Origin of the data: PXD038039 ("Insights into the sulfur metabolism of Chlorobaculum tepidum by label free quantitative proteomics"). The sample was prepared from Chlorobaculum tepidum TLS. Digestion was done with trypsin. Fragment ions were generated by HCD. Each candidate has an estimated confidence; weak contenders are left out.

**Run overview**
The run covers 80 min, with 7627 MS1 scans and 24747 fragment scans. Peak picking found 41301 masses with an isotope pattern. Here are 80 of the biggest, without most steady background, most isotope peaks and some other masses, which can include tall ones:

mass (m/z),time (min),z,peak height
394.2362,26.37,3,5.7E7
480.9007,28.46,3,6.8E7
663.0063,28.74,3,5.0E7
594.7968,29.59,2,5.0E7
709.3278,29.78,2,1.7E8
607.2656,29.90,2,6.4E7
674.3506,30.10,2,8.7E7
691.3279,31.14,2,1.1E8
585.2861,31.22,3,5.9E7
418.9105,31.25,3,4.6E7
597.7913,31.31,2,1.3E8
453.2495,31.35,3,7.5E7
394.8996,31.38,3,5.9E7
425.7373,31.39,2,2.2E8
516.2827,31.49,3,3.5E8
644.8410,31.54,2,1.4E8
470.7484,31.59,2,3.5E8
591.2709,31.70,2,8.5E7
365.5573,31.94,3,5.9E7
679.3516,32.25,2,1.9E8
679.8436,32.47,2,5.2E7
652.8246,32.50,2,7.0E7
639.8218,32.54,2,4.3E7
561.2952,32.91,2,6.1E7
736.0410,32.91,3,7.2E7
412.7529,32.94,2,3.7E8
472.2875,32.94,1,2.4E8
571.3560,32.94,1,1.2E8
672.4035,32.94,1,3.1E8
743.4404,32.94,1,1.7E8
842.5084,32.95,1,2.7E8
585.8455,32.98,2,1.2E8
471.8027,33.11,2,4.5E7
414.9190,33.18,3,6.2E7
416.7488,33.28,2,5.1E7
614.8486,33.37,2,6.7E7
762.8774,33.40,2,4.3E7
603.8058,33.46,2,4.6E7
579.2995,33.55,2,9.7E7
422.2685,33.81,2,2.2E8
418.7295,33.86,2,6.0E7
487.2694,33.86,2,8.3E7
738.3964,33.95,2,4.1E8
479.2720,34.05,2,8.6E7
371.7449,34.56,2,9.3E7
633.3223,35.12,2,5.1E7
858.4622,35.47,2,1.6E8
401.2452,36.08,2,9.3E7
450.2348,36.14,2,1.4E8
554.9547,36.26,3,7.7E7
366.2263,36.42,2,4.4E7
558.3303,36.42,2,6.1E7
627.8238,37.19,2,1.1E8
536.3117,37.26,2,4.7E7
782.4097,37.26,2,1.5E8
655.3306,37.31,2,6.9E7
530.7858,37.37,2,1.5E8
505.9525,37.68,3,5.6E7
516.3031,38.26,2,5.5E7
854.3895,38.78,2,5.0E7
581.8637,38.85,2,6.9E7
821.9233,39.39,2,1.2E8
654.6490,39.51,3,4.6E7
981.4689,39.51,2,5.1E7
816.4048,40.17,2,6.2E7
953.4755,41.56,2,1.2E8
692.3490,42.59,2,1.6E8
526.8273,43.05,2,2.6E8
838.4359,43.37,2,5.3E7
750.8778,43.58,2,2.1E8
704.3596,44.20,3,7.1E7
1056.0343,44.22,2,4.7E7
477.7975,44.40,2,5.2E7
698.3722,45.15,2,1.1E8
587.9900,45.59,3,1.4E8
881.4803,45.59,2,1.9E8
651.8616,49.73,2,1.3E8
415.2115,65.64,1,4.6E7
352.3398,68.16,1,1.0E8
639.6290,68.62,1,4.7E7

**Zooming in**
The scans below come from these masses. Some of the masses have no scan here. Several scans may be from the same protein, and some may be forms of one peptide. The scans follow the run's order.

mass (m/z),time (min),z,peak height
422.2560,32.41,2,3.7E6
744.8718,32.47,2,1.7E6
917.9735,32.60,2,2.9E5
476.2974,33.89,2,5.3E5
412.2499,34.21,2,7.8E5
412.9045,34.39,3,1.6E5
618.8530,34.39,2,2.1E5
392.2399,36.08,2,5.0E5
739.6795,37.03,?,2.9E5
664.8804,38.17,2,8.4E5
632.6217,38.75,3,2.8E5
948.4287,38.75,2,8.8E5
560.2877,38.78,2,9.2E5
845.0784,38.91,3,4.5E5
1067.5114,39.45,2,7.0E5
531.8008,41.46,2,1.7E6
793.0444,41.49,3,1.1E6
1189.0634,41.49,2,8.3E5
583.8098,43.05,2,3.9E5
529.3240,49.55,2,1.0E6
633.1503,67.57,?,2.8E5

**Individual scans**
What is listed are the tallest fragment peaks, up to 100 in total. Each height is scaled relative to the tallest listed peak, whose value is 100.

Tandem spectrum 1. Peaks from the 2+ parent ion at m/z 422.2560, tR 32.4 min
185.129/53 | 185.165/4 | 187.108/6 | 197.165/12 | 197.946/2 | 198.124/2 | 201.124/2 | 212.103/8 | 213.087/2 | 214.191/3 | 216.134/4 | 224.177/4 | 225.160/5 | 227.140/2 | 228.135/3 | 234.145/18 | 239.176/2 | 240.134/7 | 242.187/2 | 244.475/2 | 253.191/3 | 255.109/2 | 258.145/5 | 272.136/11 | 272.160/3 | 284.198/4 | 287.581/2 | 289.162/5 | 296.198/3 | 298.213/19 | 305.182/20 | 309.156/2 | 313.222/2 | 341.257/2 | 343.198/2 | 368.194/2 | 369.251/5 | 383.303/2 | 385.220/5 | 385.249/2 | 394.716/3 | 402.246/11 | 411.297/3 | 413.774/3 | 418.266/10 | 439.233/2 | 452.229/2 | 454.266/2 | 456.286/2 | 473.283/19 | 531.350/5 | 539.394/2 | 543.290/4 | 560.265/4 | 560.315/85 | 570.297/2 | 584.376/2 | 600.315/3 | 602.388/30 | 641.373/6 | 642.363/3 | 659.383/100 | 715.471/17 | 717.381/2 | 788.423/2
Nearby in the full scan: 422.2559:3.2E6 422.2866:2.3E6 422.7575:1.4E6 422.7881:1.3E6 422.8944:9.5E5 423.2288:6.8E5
Assignments: 289.162 = y2, 402.246 = y3, 473.283 = y4, 560.315 = y5, 659.383 = y6, 185.129 = b2, 284.198 = b3, 272.136 = y2-NH3, 385.220 = y3-NH3, 543.290 = y5-NH3, 641.373 = y6-H2O, 642.363 = y6-NH3, 187.108 = internal VS, 228.135 = internal LN, 240.134 = internal VSA-H2O, 258.145 = internal VSA, 272.160 = internal SAL
Best hit: AIVSALNR
How sure: 0.99
Protein: 2-isopropylmalate synthase (leuA-2, Q8KAP9)

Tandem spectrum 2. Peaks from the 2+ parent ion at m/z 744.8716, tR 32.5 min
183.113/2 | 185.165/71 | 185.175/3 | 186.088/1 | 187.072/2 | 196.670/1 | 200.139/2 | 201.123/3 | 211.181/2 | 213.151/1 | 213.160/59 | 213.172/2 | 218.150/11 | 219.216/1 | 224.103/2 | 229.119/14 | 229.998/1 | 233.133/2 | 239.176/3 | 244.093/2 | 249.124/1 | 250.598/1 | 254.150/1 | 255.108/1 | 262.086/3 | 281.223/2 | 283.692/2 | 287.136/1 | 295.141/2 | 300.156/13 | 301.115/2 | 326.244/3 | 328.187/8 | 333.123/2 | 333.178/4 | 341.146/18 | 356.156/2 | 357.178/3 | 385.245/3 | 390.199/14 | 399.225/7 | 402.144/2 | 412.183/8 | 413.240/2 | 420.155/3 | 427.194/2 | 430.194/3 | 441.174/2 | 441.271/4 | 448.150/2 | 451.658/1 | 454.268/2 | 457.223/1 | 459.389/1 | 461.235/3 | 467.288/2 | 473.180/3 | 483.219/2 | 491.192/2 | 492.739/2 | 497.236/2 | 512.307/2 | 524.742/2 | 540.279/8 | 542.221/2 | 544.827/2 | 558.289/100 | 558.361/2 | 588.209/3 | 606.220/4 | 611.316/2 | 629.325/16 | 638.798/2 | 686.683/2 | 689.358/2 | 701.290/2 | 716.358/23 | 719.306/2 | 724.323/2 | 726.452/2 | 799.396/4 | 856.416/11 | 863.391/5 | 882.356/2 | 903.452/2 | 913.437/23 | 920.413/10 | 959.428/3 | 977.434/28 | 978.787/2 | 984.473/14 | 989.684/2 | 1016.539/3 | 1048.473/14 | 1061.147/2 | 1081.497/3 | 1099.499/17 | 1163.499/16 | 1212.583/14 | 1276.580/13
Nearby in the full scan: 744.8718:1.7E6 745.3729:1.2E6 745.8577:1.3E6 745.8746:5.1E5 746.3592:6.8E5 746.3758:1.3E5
Assignments: 218.150 = y2, 333.178 = y3, 390.199 = y4, 461.235 = y5, 558.289 = y6, 629.325 = y7, 716.358 = y8, 863.391 = y9, 920.413 = y10, 977.434 = y11, 1048.473 = y12, 524.742 = y12++, 1163.499 = y13, 1276.580 = y14, 638.798 = y14++, 213.160 = b2, 326.244 = b3, 441.271 = b4, 512.307 = b5, 200.139 = y2-H2O, 201.123 = y2-NH3, 540.279 = y6-H2O, 611.316 = y7-H2O, 799.396 = y9-CH4SO, 856.416 = y10-CH4SO, 959.428 = y11-H2O, 984.473 = y12-CH4SO, 492.739 = y12-CH4SO++, 1099.499 = y13-CH4SO, 1212.583 = y14-CH4SO, 913.437 = b10-H2O, 185.165 = a2, 186.088 = internal AGG, 187.072 = internal DA, 229.119 = internal LD, 244.093 = internal DAG, 262.086 = internal GGM(ox), 300.156 = internal LDA, 301.115 = internal DAGG, 328.187 = internal VLD, 333.123 = internal AGGM(ox), 341.146 = internal PAGD, 357.178 = internal LDAG, 399.225 = internal VLDA, 412.183 = internal PAGDA
Best hit: LVLDAGGM(ox)SAPAGDAK
How sure: 0.99
Protein: Glycosyl transferase family 1 domain-containing protein (CT2204, Q8KAF8)

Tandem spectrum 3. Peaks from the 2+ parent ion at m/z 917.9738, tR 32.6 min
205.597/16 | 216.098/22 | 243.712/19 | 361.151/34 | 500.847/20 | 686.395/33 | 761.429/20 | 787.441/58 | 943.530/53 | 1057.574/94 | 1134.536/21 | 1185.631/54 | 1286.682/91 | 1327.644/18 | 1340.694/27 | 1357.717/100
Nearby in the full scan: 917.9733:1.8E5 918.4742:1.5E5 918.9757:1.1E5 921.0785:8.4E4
Assignments: 686.395 = y7, 787.441 = y8, 943.530 = y10, 1057.574 = y11, 1185.631 = y12, 1286.682 = y13, 1357.717 = y14, 1340.694 = y14-NH3, 361.151 = b3-H2O, 216.098 = internal SQ
Best hit: YSQVATQNGVTGAQAALR
How sure: 0.90
Protein: Zinc metallopeptidase (CT0786, Q8KEA3)

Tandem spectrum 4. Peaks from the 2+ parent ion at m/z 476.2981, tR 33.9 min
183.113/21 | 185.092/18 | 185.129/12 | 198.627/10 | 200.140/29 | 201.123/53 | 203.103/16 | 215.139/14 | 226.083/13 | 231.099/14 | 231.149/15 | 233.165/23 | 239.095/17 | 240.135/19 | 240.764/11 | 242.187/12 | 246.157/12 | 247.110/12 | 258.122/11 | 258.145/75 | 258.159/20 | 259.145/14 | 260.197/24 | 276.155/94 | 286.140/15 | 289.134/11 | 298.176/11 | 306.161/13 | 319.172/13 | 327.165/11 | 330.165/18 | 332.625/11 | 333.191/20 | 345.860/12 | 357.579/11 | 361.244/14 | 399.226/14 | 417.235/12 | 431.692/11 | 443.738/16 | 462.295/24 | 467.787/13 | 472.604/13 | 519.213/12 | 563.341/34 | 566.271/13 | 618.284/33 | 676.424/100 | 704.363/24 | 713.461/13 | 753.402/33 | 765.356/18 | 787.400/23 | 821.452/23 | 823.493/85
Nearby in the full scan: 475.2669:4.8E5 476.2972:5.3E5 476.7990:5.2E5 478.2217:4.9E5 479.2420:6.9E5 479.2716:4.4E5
Assignments: 260.197 = y2, 361.244 = y3, 462.295 = y4, 563.341 = y5, 676.424 = y6, 823.493 = y7, 242.187 = y2-H2O, 258.159 = b2-H2O, 259.145 = b2-NH3, 467.787 = precursor-NH3++, 417.235 = internal ITTT
Best hit: KFITTTLK
How sure: 0.99
Protein: Response regulator (CT2061, H2VFJ0)

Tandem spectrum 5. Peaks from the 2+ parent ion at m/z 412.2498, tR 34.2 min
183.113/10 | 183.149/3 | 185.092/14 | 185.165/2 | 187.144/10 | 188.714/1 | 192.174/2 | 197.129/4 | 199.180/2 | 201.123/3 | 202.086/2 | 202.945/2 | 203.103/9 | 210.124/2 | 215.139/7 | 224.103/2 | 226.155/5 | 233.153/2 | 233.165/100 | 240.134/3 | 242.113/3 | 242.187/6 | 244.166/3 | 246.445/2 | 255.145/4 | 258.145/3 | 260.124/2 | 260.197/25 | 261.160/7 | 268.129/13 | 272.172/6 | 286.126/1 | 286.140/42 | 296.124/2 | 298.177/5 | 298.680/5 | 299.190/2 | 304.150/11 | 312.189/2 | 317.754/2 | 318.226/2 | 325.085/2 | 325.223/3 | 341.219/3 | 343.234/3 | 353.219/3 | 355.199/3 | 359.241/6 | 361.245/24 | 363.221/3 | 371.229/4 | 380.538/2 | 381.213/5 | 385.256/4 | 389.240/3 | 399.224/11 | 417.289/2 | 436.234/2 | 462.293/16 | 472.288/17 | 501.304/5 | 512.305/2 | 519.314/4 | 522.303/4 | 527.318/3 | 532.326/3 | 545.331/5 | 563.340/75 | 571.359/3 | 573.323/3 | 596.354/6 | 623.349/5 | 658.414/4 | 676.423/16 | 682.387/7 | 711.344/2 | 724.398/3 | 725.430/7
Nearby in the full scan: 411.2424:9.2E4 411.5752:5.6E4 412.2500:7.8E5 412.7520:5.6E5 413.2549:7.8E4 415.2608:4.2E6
Against scan 4, the neutral mass is about 128.10 Da lighter. The peaks in common include scan 4's y2, y3, y4, y5 and y6.
Assignments: 260.197 = y2, 361.245 = y3, 462.293 = y4, 563.340 = y5, 676.423 = y6, 261.160 = b2, 242.187 = y2-H2O, 343.234 = y3-H2O, 545.331 = y5-H2O, 658.414 = y6-H2O, 233.165 = a2, 185.092 = internal TT-H2O, 187.144 = internal IT-CO, 197.129 = internal IT-H2O, 203.103 = internal TT, 215.139 = internal IT, 286.140 = internal TTT-H2O, 304.150 = internal TTT
Best hit: FITTTLK
How sure: 0.99
Protein: Response regulator (CT2061, H2VFJ0)

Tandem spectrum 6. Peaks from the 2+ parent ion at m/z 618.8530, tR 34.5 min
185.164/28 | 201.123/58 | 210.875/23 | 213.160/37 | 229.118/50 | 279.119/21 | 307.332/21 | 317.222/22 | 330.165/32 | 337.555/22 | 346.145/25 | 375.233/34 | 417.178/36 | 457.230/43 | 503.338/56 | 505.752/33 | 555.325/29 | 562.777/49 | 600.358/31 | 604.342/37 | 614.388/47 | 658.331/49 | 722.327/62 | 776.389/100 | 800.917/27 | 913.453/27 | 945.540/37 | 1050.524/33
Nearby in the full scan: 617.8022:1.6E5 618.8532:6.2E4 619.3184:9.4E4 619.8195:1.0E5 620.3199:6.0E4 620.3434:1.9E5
Assignments: 317.222 = y3, 614.388 = y6, 945.540 = y9
Best hit: KYAPYPTVGLK
How sure: 0.90
Protein: 2-isopropylmalate synthase (leuA-2, Q8KAP9)

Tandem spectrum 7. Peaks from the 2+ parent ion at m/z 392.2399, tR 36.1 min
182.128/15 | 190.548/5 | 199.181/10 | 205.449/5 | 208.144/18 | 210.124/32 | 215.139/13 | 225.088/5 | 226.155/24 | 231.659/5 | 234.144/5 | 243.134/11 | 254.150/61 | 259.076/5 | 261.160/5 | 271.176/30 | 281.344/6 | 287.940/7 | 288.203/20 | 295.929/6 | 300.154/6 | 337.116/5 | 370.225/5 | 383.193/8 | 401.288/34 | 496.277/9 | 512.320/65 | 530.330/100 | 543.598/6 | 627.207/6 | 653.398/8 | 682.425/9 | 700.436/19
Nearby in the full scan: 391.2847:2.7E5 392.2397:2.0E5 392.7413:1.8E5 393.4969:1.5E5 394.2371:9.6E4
Assignments: 288.203 = y2, 401.288 = y3, 530.330 = y4, 254.150 = b3, 383.193 = b4, 496.277 = b5, 271.176 = y2-NH3, 512.320 = y4-H2O, 226.155 = a3, 215.139 = internal EL-CO, 243.134 = internal EL
Best hit: GVPELLR
How sure: 0.60
Protein: Glycosyl transferase family 1 domain-containing protein (CT2204, Q8KAF8), if the peptide is right

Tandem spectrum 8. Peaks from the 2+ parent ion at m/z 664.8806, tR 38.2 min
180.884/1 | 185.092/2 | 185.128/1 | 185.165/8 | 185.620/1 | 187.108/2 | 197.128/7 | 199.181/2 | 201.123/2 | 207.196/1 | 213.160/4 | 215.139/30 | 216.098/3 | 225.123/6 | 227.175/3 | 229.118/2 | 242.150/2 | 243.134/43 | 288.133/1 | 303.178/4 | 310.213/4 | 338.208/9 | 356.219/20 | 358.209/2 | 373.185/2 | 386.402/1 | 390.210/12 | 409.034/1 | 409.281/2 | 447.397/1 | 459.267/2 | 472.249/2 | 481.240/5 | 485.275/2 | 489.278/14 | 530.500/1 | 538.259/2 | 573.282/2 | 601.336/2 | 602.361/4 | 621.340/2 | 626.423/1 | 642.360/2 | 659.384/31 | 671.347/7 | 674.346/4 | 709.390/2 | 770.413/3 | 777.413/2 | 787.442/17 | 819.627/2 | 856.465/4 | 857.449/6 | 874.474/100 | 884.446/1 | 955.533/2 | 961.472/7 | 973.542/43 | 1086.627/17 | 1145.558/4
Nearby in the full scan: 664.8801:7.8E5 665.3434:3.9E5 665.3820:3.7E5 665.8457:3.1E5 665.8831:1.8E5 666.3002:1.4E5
Assignments: 303.178 = y2, 390.210 = y3, 489.278 = y4, 602.361 = y5, 659.384 = y6, 787.442 = y7, 874.474 = y8, 973.542 = y9, 1086.627 = y10, 243.134 = b2, 356.219 = b3, 373.185 = y3-NH3, 472.249 = y4-NH3, 642.360 = y6-NH3, 770.413 = y7-NH3, 856.465 = y8-H2O, 857.449 = y8-NH3, 955.533 = y9-H2O, 225.123 = b2-H2O, 338.208 = b3-H2O, 709.390 = b7-H2O, 215.139 = a2, 185.165 = internal LV-CO, 187.108 = internal VS, 199.181 = internal LL-CO, 213.160 = internal LV, 216.098 = internal SQ, 227.175 = internal LL
Best hit: ELLVSQGIVSQR
How sure: 0.99
Protein: Zinc metallopeptidase (CT0786, Q8KEA3)

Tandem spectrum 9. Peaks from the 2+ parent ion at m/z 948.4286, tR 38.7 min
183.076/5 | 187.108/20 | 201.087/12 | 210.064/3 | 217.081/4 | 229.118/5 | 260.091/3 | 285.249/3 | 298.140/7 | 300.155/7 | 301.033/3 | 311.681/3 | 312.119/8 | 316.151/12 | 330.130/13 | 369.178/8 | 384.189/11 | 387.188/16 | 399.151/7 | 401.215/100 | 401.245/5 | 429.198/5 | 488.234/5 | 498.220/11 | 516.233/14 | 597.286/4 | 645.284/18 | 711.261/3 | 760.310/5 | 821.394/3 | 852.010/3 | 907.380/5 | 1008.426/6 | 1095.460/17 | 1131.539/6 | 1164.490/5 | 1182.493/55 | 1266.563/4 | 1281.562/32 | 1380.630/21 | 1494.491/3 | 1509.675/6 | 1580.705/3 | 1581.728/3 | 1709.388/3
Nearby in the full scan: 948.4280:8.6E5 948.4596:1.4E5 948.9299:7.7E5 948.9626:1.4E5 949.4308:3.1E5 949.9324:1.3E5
Assignments: 401.215 = y3, 645.284 = y5, 760.310 = y6, 907.380 = y7, 1008.426 = y8, 1095.460 = y9, 1182.493 = y10, 1281.562 = y11, 1509.675 = y13, 1580.705 = y14, 187.108 = b2, 316.151 = b3, 387.188 = b4, 516.233 = b5, 1380.630 = b13, 384.189 = y3-NH3, 1164.490 = y10-H2O, 298.140 = b3-H2O, 369.178 = b4-H2O, 498.220 = b5-H2O, 597.286 = b6-H2O, 488.234 = a5, 183.076 = internal EA-H2O, 201.087 = internal EA, 229.118 = internal VE, 300.155 = internal VEA, 312.119 = internal EAE-H2O, 330.130 = internal EAE, 429.198 = internal VEAE
Best hit: SVEAEVVSSTFDEDPER
How sure: 0.99
Protein: Transcription termination factor Rho (rho, Q8KFQ8)

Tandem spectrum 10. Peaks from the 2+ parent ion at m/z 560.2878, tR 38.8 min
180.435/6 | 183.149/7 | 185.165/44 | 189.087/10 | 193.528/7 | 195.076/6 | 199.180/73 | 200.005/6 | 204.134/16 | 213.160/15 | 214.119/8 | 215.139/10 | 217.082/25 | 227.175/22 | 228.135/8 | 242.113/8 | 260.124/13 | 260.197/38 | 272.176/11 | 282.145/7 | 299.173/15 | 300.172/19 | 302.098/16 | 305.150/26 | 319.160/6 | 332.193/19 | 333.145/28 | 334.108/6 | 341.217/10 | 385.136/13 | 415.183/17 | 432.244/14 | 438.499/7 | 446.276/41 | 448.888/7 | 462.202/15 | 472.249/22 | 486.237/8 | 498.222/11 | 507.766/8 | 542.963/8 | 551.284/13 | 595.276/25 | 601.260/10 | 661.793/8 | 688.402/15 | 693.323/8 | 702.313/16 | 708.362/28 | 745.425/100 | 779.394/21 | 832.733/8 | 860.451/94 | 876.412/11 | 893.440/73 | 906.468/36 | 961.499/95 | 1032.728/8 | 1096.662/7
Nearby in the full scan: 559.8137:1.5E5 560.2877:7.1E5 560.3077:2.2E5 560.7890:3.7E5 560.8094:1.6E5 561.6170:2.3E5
Assignments: 260.197 = y2, 446.276 = y3, 688.402 = y5, 745.425 = y6, 860.451 = y7, 961.499 = y8, 260.124 = b3, 472.249 = y8-H2O++, 507.766 = y9-H2O++, 242.113 = b3-H2O, 551.284 = precursor-H2O++, 302.098 = internal DGE, 415.183 = internal DGEL, 486.237 = internal GELW
Best hit: SATDGELWLK
How sure: 0.99
Protein: Glycosyl transferase family 1 domain-containing protein (CT2204, Q8KAF8)

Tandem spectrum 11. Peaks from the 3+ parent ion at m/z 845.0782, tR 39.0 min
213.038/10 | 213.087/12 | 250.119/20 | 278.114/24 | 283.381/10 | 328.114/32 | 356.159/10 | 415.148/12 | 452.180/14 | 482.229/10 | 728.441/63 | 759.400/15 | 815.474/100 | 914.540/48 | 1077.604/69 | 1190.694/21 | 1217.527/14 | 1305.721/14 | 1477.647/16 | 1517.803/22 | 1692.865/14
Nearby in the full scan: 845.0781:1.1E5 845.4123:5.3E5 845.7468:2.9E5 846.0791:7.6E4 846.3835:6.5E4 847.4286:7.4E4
Assignments: 728.441 = y6, 815.474 = y7, 914.540 = y8, 1077.604 = y9, 1190.694 = y10, 1305.721 = y11, 1517.803 = y13, 759.400 = y13++, 452.180 = b4, 213.087 = internal PD, 250.119 = internal NY-CO, 278.114 = internal NY, 328.114 = internal PDD, 415.148 = internal SPDD
Best hit: SSNYNYLSSPDDIYVSPSQIKR
How sure: 0.90
Protein: Transcription termination factor Rho (rho, Q8KFQ8)

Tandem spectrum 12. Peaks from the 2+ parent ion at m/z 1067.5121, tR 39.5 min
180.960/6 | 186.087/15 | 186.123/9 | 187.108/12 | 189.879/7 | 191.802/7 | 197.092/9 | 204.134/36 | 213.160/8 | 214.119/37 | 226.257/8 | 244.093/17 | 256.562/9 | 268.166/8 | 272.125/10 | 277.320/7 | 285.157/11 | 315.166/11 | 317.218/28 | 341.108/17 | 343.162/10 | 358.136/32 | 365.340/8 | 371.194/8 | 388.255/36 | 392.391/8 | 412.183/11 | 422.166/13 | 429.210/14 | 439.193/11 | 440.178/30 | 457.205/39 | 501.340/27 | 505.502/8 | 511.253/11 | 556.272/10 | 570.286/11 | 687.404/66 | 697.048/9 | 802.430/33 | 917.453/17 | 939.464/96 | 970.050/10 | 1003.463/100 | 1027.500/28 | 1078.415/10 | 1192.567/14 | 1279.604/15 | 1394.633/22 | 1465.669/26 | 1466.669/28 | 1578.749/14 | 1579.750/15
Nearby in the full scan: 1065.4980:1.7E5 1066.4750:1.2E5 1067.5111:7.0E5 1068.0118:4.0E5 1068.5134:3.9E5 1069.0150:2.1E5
Assignments: -
Best hit: unassigned
A peptide near this m/z would explain some peaks: VNAGDVLADSSSTDNGELALGK (2+, m/z 1067.02): 204.134 = y2, 214.119 = b2, 285.157 = b3, 317.218 = y3, 388.255 = y4, 457.205 = b5, 501.340 = y5, 556.272 = b6, 687.404 = y7

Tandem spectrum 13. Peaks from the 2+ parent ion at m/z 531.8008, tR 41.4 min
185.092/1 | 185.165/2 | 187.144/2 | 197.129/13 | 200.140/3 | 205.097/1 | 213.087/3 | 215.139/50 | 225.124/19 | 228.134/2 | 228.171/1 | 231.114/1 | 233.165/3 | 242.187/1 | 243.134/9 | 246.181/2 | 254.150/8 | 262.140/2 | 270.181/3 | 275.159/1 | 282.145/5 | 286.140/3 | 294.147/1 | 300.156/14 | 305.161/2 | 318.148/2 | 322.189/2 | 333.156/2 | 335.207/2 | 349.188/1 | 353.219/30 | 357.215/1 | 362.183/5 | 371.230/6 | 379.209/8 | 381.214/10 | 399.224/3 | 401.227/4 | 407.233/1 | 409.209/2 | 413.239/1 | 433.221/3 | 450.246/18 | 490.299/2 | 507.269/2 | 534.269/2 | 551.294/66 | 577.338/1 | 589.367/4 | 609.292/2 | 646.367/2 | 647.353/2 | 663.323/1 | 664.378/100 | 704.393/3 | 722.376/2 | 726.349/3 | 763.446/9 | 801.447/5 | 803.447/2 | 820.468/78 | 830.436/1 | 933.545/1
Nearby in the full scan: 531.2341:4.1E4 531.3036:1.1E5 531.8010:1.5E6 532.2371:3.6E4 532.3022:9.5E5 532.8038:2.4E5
Assignments: 322.189 = y2, 379.209 = y3, 450.246 = y4, 551.294 = y5, 664.378 = y6, 763.446 = y7, 820.468 = y8, 933.545 = y9, 243.134 = b2, 300.156 = b3, 399.224 = b4, 305.161 = y2-NH3, 362.183 = y3-NH3, 433.221 = y4-NH3, 534.269 = y5-NH3, 646.367 = y6-H2O, 647.353 = y6-NH3, 803.447 = y8-NH3, 225.124 = b2-H2O, 282.145 = b3-H2O, 381.214 = b4-H2O, 215.139 = a2, 371.230 = a4, 205.097 = internal GF, 270.181 = internal LGV
Best hit: ELGVITAGFR
How sure: 0.99
Protein: Transcription termination factor Rho (rho, Q8KFQ8)

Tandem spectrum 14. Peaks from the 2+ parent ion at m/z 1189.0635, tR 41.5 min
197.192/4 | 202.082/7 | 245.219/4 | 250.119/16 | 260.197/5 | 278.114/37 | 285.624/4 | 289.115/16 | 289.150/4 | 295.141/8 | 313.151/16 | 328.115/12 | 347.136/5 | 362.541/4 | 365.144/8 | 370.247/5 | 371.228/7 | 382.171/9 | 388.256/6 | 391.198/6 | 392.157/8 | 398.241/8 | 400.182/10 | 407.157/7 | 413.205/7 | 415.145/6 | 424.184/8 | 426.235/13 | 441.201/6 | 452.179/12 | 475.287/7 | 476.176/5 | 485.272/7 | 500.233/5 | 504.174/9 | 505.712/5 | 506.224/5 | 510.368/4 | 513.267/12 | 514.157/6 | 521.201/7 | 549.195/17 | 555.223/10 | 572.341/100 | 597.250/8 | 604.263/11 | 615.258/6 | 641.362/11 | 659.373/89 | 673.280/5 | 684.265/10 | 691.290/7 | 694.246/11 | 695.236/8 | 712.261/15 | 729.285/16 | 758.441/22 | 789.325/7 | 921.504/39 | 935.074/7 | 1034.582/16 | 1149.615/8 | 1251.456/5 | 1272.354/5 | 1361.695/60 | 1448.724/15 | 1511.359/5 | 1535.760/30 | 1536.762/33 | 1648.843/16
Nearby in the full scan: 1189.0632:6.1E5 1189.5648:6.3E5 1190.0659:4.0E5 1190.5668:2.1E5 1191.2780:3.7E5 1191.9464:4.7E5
Relative to scan 11, this peptide measures about 156.10 Da lighter. Recurring here: that scan's b4. Moved by the same mass: scan 11's y6 to 572.341 (y5 here), y7 to 659.373 (y6 here), y8 to 758.441 (y7 here), y9 to 921.504 (y8 here), y10 to 1034.582 (y9 here).
Assignments: 260.197 = y2, 388.256 = y3, 475.287 = y4, 572.341 = y5, 659.373 = y6, 758.441 = y7, 921.504 = y8, 1034.582 = y9, 1149.615 = y10, 1361.695 = y12, 1448.724 = y13, 1535.760 = y14, 1648.843 = y15, 289.115 = b3, 452.179 = b4, 729.285 = b6, 370.247 = y3-H2O, 371.228 = y3-NH3, 641.362 = y6-H2O, 549.195 = b5-NH3, 712.261 = b6-NH3, 424.184 = a4, 202.082 = internal SN, 250.119 = internal NY-CO, 278.114 = internal NY, 295.141 = internal PSQ-H2O, 313.151 = internal PSQ, 328.115 = internal PDD, 347.136 = internal SNY-H2O, 365.144 = internal SNY, 391.198 = internal NYL, 392.157 = internal NYN, 400.182 = internal SPSQ, 415.145 = internal SPDD, 426.235 = internal PSQI, 441.201 = internal PDDI, 555.223 = internal NYNY, 604.263 = internal PDDIY, 1536.762 = y14 iso1
Best hit: SSNYNYLSSPDDIYVSPSQIK
How sure: 0.99
Protein: Transcription termination factor Rho (rho, Q8KFQ8)

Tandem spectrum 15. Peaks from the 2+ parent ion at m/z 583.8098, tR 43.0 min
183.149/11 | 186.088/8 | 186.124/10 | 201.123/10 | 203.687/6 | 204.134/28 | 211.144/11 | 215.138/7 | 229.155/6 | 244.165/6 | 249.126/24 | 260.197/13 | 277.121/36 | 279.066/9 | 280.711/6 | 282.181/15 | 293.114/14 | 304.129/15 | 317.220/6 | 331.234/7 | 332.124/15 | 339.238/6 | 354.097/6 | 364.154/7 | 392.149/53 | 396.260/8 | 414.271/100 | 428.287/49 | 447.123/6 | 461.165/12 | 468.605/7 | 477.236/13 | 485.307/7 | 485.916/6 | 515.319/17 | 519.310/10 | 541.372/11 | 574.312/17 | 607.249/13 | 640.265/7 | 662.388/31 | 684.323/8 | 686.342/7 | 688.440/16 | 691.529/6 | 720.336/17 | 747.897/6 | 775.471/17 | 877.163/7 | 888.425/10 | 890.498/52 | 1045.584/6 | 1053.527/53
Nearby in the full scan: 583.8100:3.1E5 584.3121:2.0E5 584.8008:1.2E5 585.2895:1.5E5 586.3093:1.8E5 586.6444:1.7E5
Assignments: 204.134 = y2, 317.220 = y3, 414.271 = y4, 515.319 = y5, 662.388 = y6, 775.471 = y7, 890.498 = y8, 1053.527 = y9, 277.121 = b2, 392.149 = b3, 186.124 = y2-H2O, 396.260 = y4-H2O, 249.126 = a2, 364.154 = a3, 183.149 = internal PI-CO, 211.144 = internal PI, 279.066 = internal M(diox)D, 477.236 = internal DIFT
Best hit: IM(diox)DIFTPIGK
How sure: 0.90
Protein: Transcription termination factor Rho (rho, Q8KFQ8)

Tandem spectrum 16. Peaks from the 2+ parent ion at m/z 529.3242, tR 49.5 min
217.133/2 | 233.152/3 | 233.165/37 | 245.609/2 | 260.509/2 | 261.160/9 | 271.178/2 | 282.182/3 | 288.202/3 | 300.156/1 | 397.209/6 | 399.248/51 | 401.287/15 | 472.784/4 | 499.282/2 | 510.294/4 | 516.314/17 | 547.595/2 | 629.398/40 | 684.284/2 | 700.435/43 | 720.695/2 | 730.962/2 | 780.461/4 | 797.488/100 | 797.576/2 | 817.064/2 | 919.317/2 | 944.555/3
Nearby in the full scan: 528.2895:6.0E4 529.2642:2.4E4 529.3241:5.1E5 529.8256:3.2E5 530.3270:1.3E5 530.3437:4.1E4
Assignments: 288.202 = y2, 401.287 = y3, 516.314 = y4, 629.398 = y5, 700.435 = y6, 797.488 = y7, 399.248 = y7++, 944.555 = y8, 472.784 = y8++, 261.160 = b2, 271.178 = y2-NH3, 499.282 = y4-NH3, 780.461 = y7-NH3, 233.165 = a2, 282.182 = internal PAI, 300.156 = internal AID, 397.209 = internal PAID, 510.294 = internal PAIDI
Best hit: IFPAIDILR
How sure: 0.99
Protein: Transcription termination factor Rho (rho, Q8KFQ8)

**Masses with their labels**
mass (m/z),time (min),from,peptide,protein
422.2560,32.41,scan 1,AIVSALNR,leuA-2
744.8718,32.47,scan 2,LVLDAGGM(ox)SAPAGDAK,Glycosyl transferase family 1 domain-containing protein (Q8KAF8)
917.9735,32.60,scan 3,YSQVATQNGVTGAQAALR,Zinc metallopeptidase (Q8KEA3)
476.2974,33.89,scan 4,KFITTTLK,Response regulator (H2VFJ0)
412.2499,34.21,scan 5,FITTTLK,Response regulator (H2VFJ0)
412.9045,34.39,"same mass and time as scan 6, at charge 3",KYAPYPTVGLK,leuA-2
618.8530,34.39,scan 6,KYAPYPTVGLK,leuA-2
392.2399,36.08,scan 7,GVPELLR (uncertain),"Glycosyl transferase family 1 domain-containing protein (Q8KAF8), if the peptide is right"
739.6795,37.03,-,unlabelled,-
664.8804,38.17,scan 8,ELLVSQGIVSQR,Zinc metallopeptidase (Q8KEA3)
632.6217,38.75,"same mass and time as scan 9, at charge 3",SVEAEVVSSTFDEDPER,rho
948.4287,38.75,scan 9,SVEAEVVSSTFDEDPER,rho
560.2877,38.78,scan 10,SATDGELWLK,Glycosyl transferase family 1 domain-containing protein (Q8KAF8)
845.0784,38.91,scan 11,SSNYNYLSSPDDIYVSPSQIKR,rho
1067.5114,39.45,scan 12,unlabelled,-
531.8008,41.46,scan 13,ELGVITAGFR,rho
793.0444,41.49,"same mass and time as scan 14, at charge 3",SSNYNYLSSPDDIYVSPSQIK,rho
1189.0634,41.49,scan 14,SSNYNYLSSPDDIYVSPSQIK,rho
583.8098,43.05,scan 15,IM(diox)DIFTPIGK,rho
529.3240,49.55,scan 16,IFPAIDILR,rho
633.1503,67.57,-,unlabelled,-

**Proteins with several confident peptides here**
- Scans 1 and 6: 2 peptides of 2-isopropylmalate synthase (leuA-2, Q8KAP9). These scans cover residues 8-18 and 551-558 of its 562 residues.
- Scans 2 and 10: 2 peptides of Glycosyl transferase family 1 domain-containing protein (CT2204, Q8KAF8). These scans cover residues 104-113 and 364-379 of its 427 residues. Scan 7 may belong here too.
- Scans 3 and 8: 2 peptides of Zinc metallopeptidase (CT0786, Q8KEA3). These scans cover residues 33-50 and 181-192 of its 231 residues.
- Scans 4 and 5: 2 peptides of Response regulator (CT2061, H2VFJ0). These scans cover residues 14-21 of its 120 residues.
- Scans 9, 11, 13, 14, 15 and 16: 6 peptides of Transcription termination factor Rho (rho, Q8KFQ8). These scans cover residues 29-38, 81-102, 172-181, 233-249 and 365-373 of its 429 residues.